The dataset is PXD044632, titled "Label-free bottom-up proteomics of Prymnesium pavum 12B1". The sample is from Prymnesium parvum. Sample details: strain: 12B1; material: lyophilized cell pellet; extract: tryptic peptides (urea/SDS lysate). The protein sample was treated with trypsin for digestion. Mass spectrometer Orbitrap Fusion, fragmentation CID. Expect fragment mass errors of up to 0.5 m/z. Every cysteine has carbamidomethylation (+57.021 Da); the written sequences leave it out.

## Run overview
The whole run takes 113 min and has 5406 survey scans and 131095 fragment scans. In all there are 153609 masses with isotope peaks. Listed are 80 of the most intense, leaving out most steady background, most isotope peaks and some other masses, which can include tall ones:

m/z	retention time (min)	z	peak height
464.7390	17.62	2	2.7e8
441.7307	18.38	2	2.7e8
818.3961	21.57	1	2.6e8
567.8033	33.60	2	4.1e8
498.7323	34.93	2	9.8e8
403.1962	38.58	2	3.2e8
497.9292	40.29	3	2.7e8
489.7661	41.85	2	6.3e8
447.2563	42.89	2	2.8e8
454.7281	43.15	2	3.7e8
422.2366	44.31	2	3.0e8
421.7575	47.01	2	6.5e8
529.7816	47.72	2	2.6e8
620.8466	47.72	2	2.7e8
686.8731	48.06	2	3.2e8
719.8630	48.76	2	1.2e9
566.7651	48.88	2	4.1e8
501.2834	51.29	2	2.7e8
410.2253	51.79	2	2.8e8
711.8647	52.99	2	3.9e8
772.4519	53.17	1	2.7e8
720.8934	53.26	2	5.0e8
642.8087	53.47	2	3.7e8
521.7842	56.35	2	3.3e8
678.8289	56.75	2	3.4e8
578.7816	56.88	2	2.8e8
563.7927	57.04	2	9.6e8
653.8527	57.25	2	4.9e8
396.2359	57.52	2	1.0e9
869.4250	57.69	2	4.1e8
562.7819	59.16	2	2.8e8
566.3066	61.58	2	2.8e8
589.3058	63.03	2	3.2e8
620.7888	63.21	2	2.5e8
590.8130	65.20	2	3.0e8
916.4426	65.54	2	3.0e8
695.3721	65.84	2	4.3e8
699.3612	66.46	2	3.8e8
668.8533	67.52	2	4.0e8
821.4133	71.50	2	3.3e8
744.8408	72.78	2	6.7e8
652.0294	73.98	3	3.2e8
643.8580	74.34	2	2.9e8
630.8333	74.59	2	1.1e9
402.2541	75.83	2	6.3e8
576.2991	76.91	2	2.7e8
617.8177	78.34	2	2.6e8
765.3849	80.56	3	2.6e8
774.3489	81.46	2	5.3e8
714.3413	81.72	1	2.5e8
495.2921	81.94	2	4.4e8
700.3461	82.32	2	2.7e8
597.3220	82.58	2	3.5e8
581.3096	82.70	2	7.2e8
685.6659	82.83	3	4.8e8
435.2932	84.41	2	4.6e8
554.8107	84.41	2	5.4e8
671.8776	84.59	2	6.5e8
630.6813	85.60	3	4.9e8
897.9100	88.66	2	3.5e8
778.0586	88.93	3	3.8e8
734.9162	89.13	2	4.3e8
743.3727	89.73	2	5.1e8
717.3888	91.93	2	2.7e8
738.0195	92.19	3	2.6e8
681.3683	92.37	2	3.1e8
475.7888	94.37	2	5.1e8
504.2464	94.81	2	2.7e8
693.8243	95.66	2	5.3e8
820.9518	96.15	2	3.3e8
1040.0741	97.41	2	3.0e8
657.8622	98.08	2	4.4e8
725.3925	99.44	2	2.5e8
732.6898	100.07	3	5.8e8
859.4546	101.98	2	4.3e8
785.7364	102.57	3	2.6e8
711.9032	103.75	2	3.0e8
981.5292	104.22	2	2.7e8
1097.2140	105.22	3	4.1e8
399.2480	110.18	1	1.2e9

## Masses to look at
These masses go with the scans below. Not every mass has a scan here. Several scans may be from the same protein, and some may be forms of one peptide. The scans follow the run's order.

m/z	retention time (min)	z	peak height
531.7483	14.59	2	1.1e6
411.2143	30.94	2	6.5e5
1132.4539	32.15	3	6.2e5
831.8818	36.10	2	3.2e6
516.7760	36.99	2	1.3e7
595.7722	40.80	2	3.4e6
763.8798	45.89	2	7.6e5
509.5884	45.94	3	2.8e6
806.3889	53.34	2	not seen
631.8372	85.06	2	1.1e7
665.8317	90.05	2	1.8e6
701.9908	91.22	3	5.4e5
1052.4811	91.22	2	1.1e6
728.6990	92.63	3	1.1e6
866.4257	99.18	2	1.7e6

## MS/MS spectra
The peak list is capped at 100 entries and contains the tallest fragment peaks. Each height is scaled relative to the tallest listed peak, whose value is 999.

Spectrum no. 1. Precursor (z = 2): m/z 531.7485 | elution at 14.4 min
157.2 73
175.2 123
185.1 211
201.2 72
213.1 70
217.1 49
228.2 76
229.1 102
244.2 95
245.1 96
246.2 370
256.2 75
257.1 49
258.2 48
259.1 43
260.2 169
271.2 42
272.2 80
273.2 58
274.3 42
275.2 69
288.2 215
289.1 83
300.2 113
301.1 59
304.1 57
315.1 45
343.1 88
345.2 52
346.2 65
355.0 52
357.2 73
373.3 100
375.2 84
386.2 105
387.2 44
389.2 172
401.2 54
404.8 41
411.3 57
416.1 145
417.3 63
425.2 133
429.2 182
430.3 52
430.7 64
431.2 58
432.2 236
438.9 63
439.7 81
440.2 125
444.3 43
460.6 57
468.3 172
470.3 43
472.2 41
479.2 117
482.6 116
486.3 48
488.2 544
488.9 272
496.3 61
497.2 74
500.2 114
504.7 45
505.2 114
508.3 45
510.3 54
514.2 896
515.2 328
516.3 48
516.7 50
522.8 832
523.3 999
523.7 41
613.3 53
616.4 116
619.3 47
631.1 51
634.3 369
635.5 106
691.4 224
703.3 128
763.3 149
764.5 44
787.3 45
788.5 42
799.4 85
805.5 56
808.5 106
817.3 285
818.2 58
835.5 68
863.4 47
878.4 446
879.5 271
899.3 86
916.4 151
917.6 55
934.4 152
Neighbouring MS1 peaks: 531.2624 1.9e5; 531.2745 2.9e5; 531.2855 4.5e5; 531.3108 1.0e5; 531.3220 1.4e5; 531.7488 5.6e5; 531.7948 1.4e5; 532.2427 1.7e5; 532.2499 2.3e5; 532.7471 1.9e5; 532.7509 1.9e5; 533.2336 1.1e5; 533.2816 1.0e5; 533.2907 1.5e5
Call: SPDETTGEVK [99%]
Annotated peaks: a2 = 157.2, b2 = 185.1, y2-H2O = 228.2, y2-NH3 = 229.1, y2 = 246.2, a3 = 272.2, b3 = 300.2, y3-H2O = 357.2, y3 = 375.2, a4 = 401.2, b4 = 429.2, b4 isotope = 430.3, y4 = 432.2, y9++ = 488.2, prec-H2O++ = 522.8, b6-H2O = 613.3, y6-H2O = 616.4, y6 = 634.3, y6 isotope = 635.5, y7 = 763.3, y7 isotope = 764.5, b8-H2O = 799.4, b8 = 817.3, b8 isotope = 818.2, y8 = 878.4, y8 isotope = 879.5, b9 = 916.4, b9 isotope = 917.6

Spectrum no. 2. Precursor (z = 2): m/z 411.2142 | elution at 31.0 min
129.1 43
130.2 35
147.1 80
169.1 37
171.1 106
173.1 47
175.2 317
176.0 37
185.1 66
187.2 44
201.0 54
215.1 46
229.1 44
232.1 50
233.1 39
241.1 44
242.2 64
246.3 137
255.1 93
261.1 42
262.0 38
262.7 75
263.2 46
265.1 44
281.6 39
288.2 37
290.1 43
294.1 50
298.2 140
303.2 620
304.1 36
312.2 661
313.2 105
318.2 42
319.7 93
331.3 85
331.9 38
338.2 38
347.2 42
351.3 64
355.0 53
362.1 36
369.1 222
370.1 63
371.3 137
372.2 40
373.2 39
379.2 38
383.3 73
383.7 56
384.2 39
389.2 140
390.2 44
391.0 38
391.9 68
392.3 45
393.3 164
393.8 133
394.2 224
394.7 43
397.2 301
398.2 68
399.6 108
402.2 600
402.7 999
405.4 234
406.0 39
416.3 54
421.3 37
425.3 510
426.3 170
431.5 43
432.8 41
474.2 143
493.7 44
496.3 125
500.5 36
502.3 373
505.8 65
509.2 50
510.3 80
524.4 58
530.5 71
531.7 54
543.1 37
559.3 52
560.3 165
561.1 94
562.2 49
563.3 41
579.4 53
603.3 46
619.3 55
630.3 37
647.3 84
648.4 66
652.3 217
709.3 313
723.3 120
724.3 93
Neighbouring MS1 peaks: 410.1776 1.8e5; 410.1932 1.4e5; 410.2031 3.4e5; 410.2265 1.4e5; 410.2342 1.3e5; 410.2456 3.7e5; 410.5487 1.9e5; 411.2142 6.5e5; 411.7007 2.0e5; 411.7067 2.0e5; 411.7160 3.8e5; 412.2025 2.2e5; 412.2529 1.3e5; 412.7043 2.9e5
Call: (-17.03)-QGEVLHR [55%] / something else [45%]
Annotated peaks: b2 = 169.1, y1 = 175.2, y2-H2O = 294.1, b3 = 298.2, y2 = 312.2, b4-H2O = 379.2, b4 = 397.2, b4 isotope = 398.2, prec-H2O++ = 402.7, y3 = 425.3, y3 isotope = 426.3, b5 = 510.3, y4 = 524.4, b6-NH3 = 630.3, b6 = 647.3

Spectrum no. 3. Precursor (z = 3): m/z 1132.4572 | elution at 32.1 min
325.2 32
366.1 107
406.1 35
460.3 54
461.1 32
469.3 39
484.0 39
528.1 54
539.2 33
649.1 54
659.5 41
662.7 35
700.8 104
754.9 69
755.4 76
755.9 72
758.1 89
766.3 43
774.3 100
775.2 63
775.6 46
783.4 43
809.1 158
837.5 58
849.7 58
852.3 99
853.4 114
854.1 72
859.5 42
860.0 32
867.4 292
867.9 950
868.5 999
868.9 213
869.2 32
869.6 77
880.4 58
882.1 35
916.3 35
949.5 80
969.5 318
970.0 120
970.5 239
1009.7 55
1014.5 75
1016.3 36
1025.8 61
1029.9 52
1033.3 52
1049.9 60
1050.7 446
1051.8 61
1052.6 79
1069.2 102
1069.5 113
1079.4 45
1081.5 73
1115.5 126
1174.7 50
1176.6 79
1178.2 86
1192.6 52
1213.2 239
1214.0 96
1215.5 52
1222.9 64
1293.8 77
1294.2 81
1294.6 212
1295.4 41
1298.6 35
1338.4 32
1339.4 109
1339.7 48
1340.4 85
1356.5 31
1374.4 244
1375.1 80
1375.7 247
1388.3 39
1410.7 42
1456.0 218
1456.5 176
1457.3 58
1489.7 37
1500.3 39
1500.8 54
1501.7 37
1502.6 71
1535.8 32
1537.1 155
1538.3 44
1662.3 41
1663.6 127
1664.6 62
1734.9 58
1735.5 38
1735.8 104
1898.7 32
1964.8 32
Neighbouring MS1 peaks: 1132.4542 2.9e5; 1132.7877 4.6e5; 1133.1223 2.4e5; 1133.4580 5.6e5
Call: not identified

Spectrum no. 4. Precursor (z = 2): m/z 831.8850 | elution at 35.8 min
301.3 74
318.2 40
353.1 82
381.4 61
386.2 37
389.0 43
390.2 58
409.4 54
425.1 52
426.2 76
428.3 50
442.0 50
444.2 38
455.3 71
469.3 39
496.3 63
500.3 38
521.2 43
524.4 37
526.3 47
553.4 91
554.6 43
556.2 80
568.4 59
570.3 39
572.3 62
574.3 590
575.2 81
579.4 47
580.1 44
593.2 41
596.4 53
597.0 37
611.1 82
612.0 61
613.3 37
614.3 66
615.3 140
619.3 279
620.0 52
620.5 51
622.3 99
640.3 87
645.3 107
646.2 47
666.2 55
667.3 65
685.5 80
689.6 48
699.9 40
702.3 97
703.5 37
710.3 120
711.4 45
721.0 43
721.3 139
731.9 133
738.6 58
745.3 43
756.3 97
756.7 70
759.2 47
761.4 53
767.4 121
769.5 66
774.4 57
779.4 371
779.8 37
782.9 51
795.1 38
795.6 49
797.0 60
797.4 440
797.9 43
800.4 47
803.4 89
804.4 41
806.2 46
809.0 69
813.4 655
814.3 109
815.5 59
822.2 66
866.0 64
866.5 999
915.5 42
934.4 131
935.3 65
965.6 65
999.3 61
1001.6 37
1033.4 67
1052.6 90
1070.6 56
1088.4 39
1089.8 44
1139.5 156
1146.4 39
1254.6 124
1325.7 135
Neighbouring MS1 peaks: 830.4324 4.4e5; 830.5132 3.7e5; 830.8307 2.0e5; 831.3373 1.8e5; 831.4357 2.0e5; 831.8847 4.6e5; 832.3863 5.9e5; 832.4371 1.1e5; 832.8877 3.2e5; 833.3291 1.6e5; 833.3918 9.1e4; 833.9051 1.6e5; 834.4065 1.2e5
Call: ISHADSSVPGSSAYER [99%]
Annotated peaks: a5 = 496.3, b5 = 524.4, b6-H2O = 593.2, y14++ = 731.9, b8-H2O = 779.4, b8 = 797.4, y8 = 866.5, y10 = 1052.6, y11 = 1139.5, y12 = 1254.6, y13 = 1325.7

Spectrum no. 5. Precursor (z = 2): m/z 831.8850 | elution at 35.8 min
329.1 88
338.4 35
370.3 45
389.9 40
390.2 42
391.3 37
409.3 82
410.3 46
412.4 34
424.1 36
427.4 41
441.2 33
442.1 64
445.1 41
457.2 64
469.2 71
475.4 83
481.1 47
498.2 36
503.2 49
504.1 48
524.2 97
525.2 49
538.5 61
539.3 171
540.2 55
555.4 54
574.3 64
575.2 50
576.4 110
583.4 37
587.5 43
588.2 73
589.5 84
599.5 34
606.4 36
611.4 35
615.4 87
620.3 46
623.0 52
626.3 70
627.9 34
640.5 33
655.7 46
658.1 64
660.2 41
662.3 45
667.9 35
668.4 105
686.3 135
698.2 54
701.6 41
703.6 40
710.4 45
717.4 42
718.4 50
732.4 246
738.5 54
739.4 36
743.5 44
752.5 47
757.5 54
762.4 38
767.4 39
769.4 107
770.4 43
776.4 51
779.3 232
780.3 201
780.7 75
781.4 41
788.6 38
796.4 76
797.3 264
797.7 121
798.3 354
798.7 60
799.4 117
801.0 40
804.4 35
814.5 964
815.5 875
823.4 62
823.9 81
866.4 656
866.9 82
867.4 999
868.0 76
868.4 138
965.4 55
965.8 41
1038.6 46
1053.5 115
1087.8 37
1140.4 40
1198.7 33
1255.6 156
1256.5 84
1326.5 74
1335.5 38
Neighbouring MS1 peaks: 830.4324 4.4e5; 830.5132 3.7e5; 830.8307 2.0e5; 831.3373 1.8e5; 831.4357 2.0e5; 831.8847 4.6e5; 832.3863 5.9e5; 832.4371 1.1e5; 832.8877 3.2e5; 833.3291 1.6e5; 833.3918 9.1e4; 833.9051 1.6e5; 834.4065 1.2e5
Same precursor as scan 4 and at about the same time. Shared peaks include that scan's b5, b8 and y8.
Call: ISHADSSVPGSSAYER [90%]
Annotated peaks: b4 = 409.3, b5 = 524.2, b6 = 611.4, b7 = 698.2, y7 = 769.4, y7 isotope = 770.4, b8-H2O = 779.3, b8 = 797.3, y8 = 866.4, y9 = 965.4, b11 = 1038.6

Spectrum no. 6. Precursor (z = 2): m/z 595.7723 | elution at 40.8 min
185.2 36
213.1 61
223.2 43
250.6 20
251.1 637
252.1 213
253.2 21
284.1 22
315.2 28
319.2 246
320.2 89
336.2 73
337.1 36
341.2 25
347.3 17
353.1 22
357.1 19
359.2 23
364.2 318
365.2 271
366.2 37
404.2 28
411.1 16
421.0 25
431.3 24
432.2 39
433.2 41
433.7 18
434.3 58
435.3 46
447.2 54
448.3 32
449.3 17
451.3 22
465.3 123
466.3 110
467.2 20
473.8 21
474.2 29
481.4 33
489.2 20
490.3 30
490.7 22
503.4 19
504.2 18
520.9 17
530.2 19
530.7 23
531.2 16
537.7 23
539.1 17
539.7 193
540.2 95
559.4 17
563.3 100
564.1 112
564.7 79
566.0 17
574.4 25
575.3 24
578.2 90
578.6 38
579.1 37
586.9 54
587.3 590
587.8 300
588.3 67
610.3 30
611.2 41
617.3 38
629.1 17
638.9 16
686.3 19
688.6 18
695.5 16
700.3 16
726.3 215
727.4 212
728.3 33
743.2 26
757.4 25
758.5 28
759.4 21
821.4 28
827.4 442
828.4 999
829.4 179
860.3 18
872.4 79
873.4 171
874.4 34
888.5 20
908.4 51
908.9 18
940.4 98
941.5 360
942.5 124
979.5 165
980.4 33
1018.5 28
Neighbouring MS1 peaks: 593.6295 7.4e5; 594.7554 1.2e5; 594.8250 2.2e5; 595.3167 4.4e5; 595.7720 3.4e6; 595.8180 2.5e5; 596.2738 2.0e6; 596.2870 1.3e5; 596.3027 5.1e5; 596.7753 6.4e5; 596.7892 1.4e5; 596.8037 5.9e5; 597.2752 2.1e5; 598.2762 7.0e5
Call: (+42.01)-AHITYEDSGR [99%]
Annotated peaks: a2 = 223.2, b2 = 251.1, y3 = 319.2, a3 = 336.2, b3 = 364.2, y4 = 434.3, b4-H2O = 447.2, b4 = 465.3, y9++ = 539.7, y5 = 563.3, b5-H2O = 610.3, y6 = 726.3, b6 = 757.4, y7 = 827.4, b7 = 872.4, y8 = 940.4, b8-H2O = 941.5, b8-H2O isotope = 942.5

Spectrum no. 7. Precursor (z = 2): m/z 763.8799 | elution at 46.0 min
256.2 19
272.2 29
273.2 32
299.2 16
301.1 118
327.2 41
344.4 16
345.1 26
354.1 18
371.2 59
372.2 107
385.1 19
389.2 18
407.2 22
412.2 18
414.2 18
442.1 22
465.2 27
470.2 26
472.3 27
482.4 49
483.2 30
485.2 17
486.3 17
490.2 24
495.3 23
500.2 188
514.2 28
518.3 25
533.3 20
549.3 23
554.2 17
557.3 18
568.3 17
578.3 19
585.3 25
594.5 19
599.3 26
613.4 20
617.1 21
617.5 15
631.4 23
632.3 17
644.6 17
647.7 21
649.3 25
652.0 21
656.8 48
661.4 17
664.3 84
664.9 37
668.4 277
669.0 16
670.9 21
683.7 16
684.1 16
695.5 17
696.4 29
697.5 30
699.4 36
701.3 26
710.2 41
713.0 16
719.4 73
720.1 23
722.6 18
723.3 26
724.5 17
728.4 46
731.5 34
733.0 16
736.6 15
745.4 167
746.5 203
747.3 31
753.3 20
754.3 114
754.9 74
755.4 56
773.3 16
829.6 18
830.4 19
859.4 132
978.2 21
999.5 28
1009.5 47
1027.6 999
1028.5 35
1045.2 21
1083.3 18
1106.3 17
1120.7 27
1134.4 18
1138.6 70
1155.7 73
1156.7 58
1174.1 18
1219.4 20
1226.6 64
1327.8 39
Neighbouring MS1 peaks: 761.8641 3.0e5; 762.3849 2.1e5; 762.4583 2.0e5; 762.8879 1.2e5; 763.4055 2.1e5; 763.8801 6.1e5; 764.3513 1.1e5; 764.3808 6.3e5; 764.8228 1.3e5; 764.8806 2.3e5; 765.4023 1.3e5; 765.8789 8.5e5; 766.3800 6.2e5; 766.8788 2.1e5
Call: SNVAQPFDPTVSHK [99%]
Annotated peaks: a3 = 273.2, b3 = 301.1, y3 = 371.2, b4 = 372.2, y4 = 470.2, a5 = 472.3, b5-H2O = 482.4, b5 = 500.2, y6 = 668.4, prec-H2O++ = 754.9, b8 = 859.4, y9-H2O = 1009.5, y9 = 1027.6, y9 isotope = 1028.5, y10 = 1155.7

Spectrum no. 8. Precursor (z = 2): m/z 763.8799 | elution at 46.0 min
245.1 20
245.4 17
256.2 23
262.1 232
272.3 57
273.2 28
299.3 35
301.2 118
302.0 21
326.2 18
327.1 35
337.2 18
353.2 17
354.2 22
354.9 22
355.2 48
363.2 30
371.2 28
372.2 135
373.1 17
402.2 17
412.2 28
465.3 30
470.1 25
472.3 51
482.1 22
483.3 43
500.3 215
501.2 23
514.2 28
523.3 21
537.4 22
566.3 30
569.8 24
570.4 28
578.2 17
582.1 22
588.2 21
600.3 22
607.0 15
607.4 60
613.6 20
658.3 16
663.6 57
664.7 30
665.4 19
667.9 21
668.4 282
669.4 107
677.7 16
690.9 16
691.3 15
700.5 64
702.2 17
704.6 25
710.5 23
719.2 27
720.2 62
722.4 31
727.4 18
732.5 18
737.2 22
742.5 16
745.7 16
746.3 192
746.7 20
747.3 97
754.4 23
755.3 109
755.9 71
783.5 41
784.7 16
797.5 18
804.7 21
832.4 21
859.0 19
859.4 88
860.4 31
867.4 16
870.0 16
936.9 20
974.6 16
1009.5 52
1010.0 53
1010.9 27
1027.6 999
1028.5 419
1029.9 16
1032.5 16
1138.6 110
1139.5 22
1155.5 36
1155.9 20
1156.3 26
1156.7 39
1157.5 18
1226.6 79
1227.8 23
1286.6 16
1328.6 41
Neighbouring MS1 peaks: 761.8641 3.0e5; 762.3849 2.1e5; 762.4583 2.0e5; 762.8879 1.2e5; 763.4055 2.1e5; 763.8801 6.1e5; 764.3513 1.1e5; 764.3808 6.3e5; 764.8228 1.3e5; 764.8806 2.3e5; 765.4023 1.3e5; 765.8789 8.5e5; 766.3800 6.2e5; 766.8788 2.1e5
The same precursor as scan 7 and at about the same time. Recurring here: scan 7's b3, b4, b5, b8, y3, y6, y9 and y10.
Call: SNVAQPFDPTVSHK [99%]
Annotated peaks: b3 = 301.2, b4-NH3 = 355.2, y3 = 371.2, b4 = 372.2, b4 isotope = 373.1, a5 = 472.3, b5-NH3 = 483.3, b5 = 500.3, b5 isotope = 501.2, y6 = 668.4, y6 isotope = 669.4, y7 = 783.5, y7 isotope = 784.7, b8 = 859.4, b8 isotope = 860.4, y9-H2O = 1009.5, y9 = 1027.6, y9 isotope = 1028.5, b11-H2O or y10-NH3 = 1138.6, y10 = 1155.5, b11 = 1156.7, b11 isotope = 1157.5

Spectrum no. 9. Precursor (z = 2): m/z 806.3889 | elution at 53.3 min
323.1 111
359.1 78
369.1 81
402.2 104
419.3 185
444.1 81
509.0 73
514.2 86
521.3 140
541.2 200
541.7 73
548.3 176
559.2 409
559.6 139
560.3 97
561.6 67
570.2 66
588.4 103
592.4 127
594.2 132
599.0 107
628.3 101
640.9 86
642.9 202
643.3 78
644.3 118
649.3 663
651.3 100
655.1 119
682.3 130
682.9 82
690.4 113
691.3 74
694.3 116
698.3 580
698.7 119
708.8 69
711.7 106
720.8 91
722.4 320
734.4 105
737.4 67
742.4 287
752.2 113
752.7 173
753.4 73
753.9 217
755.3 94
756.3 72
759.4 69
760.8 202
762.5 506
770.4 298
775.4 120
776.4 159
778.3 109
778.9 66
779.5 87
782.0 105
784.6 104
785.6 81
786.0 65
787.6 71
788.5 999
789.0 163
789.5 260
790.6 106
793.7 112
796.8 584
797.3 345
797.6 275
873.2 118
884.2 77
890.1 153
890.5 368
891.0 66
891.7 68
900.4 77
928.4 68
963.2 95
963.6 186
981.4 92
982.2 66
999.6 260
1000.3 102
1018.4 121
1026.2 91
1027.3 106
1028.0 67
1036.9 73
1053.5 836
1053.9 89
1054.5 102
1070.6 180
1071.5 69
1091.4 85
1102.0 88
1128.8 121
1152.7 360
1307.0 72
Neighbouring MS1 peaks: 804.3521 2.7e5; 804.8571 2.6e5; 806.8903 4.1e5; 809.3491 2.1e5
Call: TDDKVYQLGASCVR [99%]
Annotated peaks: y4 = 521.3, b5 = 559.2, y5 = 592.4, y11++ = 640.9, y6 = 649.3, a6 = 694.3, y12++ = 698.3, b6 = 722.4, y7 = 762.5, prec-H2O++ = 797.3, y8 = 890.5, b8 = 963.6, y9 = 1053.5, y10 = 1152.7

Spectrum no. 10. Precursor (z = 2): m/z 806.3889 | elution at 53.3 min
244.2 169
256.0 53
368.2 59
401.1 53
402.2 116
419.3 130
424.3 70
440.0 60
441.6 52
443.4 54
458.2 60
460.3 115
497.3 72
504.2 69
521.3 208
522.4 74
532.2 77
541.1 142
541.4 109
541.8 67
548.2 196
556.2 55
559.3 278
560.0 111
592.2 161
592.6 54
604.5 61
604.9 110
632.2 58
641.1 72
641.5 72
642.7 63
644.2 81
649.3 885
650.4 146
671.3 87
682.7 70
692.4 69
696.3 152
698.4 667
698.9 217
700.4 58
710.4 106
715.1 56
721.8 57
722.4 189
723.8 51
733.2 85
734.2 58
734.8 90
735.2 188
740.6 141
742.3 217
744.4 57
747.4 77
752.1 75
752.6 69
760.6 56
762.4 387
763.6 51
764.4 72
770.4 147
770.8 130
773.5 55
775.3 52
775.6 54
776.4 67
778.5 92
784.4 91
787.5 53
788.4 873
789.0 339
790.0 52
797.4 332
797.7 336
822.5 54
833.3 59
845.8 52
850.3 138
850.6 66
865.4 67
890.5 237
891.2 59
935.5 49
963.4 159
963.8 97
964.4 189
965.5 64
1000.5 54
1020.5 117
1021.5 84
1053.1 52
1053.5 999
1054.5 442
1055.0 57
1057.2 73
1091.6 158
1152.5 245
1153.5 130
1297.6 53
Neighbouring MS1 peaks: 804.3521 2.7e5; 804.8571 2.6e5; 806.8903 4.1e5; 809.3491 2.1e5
Same precursor as scan 9 and at about the same time. Recurring here: that scan's y4, y5, y6, y7, y8, y9, y10 and y12++.
Call: TDDKVYQLGASCVR [99%]
Annotated peaks: b4 = 460.3, y4-NH3 = 504.2, y4 = 521.3, y4 isotope = 522.4, b5 = 559.3, y5 = 592.2, y6-NH3 = 632.2, y6 = 649.3, y6 isotope = 650.4, y12++ = 698.4, b6 = 722.4, y7-H2O = 744.4, y7 = 762.4, y7 isotope = 763.6, prec-H2O++ = 797.7, b7 = 850.3, y8 = 890.5, a8 = 935.5, b8 = 963.4, b9 = 1020.5, b9 isotope = 1021.5, y9 = 1053.5, y9 isotope = 1054.5, b10 = 1091.6, y10 = 1152.5, y10 isotope = 1153.5

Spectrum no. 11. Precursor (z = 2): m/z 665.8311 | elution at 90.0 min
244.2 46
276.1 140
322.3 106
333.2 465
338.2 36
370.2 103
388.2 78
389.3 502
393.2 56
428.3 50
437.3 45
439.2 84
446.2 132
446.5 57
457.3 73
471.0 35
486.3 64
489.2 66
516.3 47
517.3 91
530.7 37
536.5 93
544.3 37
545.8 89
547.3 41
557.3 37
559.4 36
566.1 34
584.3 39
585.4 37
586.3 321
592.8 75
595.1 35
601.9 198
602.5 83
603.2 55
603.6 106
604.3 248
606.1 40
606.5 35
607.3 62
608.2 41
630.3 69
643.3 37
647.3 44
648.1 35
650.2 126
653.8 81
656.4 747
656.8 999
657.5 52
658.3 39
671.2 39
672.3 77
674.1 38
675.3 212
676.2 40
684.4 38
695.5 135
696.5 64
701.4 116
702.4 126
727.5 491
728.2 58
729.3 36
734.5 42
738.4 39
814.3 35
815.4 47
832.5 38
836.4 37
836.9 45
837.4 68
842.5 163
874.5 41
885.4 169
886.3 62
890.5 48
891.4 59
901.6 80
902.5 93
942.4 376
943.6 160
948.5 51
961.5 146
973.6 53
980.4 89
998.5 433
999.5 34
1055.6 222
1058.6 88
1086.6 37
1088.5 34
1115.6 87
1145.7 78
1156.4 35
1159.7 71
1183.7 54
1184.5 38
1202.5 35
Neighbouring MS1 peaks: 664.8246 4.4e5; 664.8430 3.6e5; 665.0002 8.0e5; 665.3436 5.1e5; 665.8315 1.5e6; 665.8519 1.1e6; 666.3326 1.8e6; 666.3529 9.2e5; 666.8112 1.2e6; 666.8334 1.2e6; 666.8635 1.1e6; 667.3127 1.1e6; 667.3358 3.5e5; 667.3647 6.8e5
Call: GASGDTDPLAIWK [99%]
Annotated peaks: y2 = 333.2, b5-H2O = 370.2, b5 = 388.2, y3-H2O = 428.3, y3 = 446.2, b6 = 489.2, y4 = 517.3, b7-H2O = 586.3, y11++ = 601.9, b7 = 604.3, prec-H2O++ = 656.8, b8 = 701.4, y6 = 727.5, b9 = 814.3, y7 = 842.5, b10 = 885.4, b10 isotope = 886.3, y8 = 943.6, b11-H2O = 980.4, b11 = 998.5, b11 isotope = 999.5, y9 = 1058.6, y10 = 1115.6

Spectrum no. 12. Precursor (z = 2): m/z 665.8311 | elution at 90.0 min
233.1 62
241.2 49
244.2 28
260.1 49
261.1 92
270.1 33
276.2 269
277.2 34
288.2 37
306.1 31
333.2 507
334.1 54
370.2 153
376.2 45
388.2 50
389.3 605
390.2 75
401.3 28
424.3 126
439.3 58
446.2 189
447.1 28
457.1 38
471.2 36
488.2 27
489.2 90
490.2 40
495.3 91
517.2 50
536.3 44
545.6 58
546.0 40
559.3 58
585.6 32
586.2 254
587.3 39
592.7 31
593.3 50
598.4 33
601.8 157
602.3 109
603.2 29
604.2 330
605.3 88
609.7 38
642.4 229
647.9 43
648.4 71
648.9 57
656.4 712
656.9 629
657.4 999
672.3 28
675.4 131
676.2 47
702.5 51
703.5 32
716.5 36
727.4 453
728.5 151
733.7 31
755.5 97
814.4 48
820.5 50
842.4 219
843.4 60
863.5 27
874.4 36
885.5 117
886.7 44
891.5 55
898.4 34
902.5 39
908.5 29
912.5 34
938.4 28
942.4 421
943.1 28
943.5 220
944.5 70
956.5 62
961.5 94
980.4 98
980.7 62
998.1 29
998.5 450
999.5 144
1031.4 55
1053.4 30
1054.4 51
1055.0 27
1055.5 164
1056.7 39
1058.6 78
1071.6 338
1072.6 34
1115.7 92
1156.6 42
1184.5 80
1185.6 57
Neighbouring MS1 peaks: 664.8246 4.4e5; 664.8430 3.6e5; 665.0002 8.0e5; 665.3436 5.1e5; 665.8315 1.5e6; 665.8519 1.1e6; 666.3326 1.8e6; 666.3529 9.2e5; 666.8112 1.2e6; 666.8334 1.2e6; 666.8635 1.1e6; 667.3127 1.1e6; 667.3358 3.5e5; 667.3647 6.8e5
Same precursor as scan 11 and at about the same time. Shared peaks include scan 11's y2, y3, y6, y7, y8, y9, y10 and y11++.
Call: GASGDTDPLAIWK [99%]
Annotated peaks: y2 = 333.2, b5-H2O = 370.2, b5 = 388.2, y3 = 446.2, y3 isotope = 447.1, b6-H2O = 471.2, b6 = 489.2, b6 isotope = 490.2, b7-H2O = 586.2, b7-H2O isotope = 587.3, y11++ = 601.8, b7 = 604.2, b7 isotope = 605.3, prec-H2O++ = 656.4, y6 = 727.4, y6 isotope = 728.5, b9 = 814.4, y7 = 842.4, y7 isotope = 843.4, b10 = 885.5, y8 = 943.5, y8 isotope = 944.5, b11-H2O = 980.4, b11 = 998.5, b11 isotope = 999.5, y9 = 1058.6, y10 = 1115.7, b12 = 1184.5

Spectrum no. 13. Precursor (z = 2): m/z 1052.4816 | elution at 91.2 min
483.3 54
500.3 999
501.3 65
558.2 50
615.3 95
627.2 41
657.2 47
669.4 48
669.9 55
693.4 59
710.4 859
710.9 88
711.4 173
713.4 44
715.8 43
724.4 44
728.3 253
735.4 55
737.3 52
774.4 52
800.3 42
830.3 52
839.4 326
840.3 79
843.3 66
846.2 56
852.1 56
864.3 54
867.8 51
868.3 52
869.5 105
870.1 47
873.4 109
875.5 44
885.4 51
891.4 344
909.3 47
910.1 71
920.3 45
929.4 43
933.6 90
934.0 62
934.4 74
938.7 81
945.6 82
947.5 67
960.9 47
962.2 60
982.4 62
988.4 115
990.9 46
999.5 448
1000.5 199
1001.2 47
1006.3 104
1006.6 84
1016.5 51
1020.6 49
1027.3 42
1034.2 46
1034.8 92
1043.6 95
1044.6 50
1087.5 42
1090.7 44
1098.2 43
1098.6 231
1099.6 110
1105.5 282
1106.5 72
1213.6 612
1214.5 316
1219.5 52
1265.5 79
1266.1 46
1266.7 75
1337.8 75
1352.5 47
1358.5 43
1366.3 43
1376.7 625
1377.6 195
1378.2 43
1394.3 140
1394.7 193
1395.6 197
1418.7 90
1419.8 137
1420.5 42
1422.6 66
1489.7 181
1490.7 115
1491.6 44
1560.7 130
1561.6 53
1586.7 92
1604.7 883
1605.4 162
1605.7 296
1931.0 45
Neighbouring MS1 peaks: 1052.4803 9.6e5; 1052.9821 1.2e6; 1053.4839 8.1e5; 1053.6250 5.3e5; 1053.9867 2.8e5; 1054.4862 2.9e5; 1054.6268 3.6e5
Call: GLDEEALYDVCEPLPNNR [99%]
Annotated peaks: y4-NH3 = 483.3, y4 = 500.3, y4 isotope = 501.3, b6 = 615.3, y6-NH3 = 693.4, y6 = 710.4, b7 = 728.3, y7 = 839.4, y7 isotope = 840.3, b8-H2O = 873.4, b8 = 891.4, y15++ = 910.1, y8-NH3 = 982.4, b9-H2O = 988.4, y8 = 999.5, y8 isotope = 1000.5, b9 = 1006.3, prec-H2O++ = 1043.6, b10-H2O = 1087.5, y9 = 1098.6, y9 isotope = 1099.6, b10 = 1105.5, b10 isotope = 1106.5, y10 = 1213.6, y10 isotope = 1214.5, b11 = 1265.5, y11-H2O = 1358.5, y11 = 1376.7, y11 isotope = 1377.6, b12 = 1394.7, b12 isotope = 1395.6, y12 = 1489.7, y12 isotope = 1490.7, b13 = 1491.6, y13 = 1560.7, y13 isotope = 1561.6, b14-H2O = 1586.7, b14 = 1604.7

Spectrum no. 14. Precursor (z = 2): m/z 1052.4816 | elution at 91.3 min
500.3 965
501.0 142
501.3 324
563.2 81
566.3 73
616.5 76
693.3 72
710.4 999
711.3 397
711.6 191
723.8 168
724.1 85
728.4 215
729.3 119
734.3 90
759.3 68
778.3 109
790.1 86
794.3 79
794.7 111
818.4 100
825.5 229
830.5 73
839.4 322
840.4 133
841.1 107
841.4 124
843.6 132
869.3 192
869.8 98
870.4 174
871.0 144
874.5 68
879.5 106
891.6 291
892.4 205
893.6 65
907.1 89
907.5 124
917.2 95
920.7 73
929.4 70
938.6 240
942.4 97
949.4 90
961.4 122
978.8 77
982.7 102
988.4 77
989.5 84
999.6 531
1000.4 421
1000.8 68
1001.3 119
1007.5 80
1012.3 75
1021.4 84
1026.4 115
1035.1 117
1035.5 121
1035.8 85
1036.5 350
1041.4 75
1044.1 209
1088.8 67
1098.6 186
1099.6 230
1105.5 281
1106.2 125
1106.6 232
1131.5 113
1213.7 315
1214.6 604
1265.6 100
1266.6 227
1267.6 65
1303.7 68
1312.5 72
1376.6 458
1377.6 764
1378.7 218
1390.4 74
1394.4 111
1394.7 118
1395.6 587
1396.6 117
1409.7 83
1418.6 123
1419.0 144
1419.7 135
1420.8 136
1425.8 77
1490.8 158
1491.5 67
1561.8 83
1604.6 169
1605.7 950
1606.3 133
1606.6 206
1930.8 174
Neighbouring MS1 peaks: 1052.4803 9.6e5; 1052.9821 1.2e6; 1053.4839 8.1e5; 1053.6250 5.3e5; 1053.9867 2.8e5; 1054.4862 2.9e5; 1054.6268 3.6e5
The same precursor as scan 13 and at about the same time. Recurring here: scan 13's b14, y4, y6, y7, y8, y9, y10 and y11.
Call: GLDEEALYDVCEPLPNNR [90%]
Annotated peaks: y4 = 500.3, y6-NH3 = 693.3, y6 = 710.4, y6 isotope = 711.3, b7 = 728.4, b7 isotope = 729.3, y7 = 839.4, y7 isotope = 840.4, b8-NH3 = 874.5, b8 = 891.6, b8 isotope = 892.4, b9-H2O = 988.4, y8 = 999.6, y8 isotope = 1000.4, y9 = 1098.6, b10 = 1105.5, y10 = 1213.7, b11 = 1265.6, y11 = 1376.6, b12 = 1394.7, b14 = 1604.6

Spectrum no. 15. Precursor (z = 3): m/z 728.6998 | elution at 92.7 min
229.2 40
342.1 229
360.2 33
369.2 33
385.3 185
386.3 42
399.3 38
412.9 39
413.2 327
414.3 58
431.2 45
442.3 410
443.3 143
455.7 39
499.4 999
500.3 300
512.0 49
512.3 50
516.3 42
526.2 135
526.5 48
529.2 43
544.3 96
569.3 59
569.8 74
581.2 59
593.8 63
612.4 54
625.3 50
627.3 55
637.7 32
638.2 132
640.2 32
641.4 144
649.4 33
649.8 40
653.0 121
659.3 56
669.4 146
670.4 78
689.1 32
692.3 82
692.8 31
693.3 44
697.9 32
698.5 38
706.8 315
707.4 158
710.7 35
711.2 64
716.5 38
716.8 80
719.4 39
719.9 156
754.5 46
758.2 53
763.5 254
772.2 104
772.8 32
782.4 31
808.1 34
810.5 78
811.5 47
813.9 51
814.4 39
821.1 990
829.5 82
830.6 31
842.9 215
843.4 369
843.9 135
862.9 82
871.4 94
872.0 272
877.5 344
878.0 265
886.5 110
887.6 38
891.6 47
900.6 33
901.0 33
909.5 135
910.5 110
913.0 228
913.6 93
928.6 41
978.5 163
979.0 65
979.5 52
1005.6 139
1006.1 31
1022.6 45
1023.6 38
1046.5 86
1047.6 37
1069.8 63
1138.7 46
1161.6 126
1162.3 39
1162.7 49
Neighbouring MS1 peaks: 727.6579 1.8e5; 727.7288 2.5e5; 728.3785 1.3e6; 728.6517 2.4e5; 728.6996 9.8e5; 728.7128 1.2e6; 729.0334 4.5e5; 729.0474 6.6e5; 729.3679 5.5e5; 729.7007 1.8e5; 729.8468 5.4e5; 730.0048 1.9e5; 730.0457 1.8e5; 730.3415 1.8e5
Call: EVMALDLPVSDSQLTSVSHR [90%]
Annotated peaks: b2 = 229.2, b3-H2O = 342.1, b3 = 360.2, y3 = 399.3, b4-H2O = 413.2, b4-H2O isotope = 414.3, b4 = 431.2, b5-H2O = 526.2, b5 = 544.3, b6-H2O = 641.4, y18+++ = 653.0, b6 = 659.3, y6-NH3 = 669.4, y6-NH3 isotope = 670.4, y13++ = 706.8, y14++ = 763.5, b7 = 772.2, y15++ = 821.1, y16++ = 877.5, y8-H2O = 909.5, y17++ = 913.0, y18++ = 978.5, b19++ = 1005.6

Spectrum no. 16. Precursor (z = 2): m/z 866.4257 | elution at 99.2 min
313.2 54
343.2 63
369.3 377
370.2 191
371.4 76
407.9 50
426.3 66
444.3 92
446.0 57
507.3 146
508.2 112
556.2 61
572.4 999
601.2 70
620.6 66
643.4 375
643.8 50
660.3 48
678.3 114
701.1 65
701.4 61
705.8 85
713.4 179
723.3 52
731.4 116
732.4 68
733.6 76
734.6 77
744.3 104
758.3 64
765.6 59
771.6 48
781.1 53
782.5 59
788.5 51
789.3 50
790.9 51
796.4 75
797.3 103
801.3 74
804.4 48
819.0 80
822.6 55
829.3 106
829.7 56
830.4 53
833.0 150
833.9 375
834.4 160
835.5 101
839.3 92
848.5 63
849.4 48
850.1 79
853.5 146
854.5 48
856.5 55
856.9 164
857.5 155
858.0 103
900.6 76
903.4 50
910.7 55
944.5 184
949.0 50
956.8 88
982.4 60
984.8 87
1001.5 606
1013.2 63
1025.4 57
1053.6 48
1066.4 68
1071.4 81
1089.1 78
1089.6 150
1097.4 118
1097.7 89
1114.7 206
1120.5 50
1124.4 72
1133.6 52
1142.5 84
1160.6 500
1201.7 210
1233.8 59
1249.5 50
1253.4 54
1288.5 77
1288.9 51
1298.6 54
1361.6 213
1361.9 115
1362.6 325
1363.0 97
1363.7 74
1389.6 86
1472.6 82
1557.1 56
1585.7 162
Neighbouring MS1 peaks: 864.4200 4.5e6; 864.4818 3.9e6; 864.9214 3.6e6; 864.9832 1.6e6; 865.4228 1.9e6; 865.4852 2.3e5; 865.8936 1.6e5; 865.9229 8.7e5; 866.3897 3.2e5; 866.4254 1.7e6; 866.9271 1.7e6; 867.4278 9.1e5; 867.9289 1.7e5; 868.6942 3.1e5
Call: NDITSSLGDWAPNTLK [99%]
Annotated peaks: b4-H2O = 426.3, b4 = 444.3, y5 = 572.4, y6 = 643.4, b7-H2O = 713.4, b7 = 731.4, b7 isotope = 732.4, b8 = 788.5, prec-H2O++ = 857.5, b9 = 903.4, y8 = 944.5, y9 = 1001.5, b10 = 1089.6, y10-NH3 = 1097.7, y10 = 1114.7, b11-H2O = 1142.5, b11 = 1160.6, y11 = 1201.7, y13 = 1389.6, b14 = 1472.6, b15 = 1585.7

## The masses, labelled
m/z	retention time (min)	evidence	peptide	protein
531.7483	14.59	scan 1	SPDETTGEVK	alpha-galactosidase (A0AB34IWG7)
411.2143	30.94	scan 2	(-17.03)-QGEVLHR (uncertain)	alpha-galactosidase (A0AB34IWG7), if the peptide is right
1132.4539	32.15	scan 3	unknown	-
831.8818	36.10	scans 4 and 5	ISHADSSVPGSSAYER	alpha-galactosidase (A0AB34IWG7)
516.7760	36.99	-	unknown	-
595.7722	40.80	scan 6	(+42.01)-AHITYEDSGR	alpha-galactosidase (A0AB34IWG7)
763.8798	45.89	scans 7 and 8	SNVAQPFDPTVSHK	alpha-galactosidase (A0AB34IWG7)
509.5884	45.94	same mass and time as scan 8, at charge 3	SNVAQPFDPTVSHK	alpha-galactosidase (A0AB34IWG7)
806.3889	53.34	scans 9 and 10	TDDKVYQLGASCVR	alpha-galactosidase (A0AB34IWG7)
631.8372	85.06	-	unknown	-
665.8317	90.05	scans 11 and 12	GASGDTDPLAIWK	alpha-galactosidase (A0AB34IWG7)
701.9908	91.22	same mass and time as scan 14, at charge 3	GLDEEALYDVCEPLPNNR	alpha-galactosidase (A0AB34IWG7)
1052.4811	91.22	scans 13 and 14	GLDEEALYDVCEPLPNNR	alpha-galactosidase (A0AB34IWG7)
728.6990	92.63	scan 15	EVMALDLPVSDSQLTSVSHR	alpha-galactosidase (A0AB34IWG7)
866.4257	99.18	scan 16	NDITSSLGDWAPNTLK	alpha-galactosidase (A0AB34IWG7)

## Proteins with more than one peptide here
- Scans 1, 4, 5, 6, 7, 8, 9, 10, 11, 12, 13, 14, 15 and 16: 9 peptides of alpha-galactosidase (AB1Y20_004529, A0AB34IWG7). These scans cover residues 2-11, 53-66, 94-106, 120-135, 206-225, 336-345, 594-609, 911-928 and 940-953 of its 989 residues. Scan 2 may belong here too.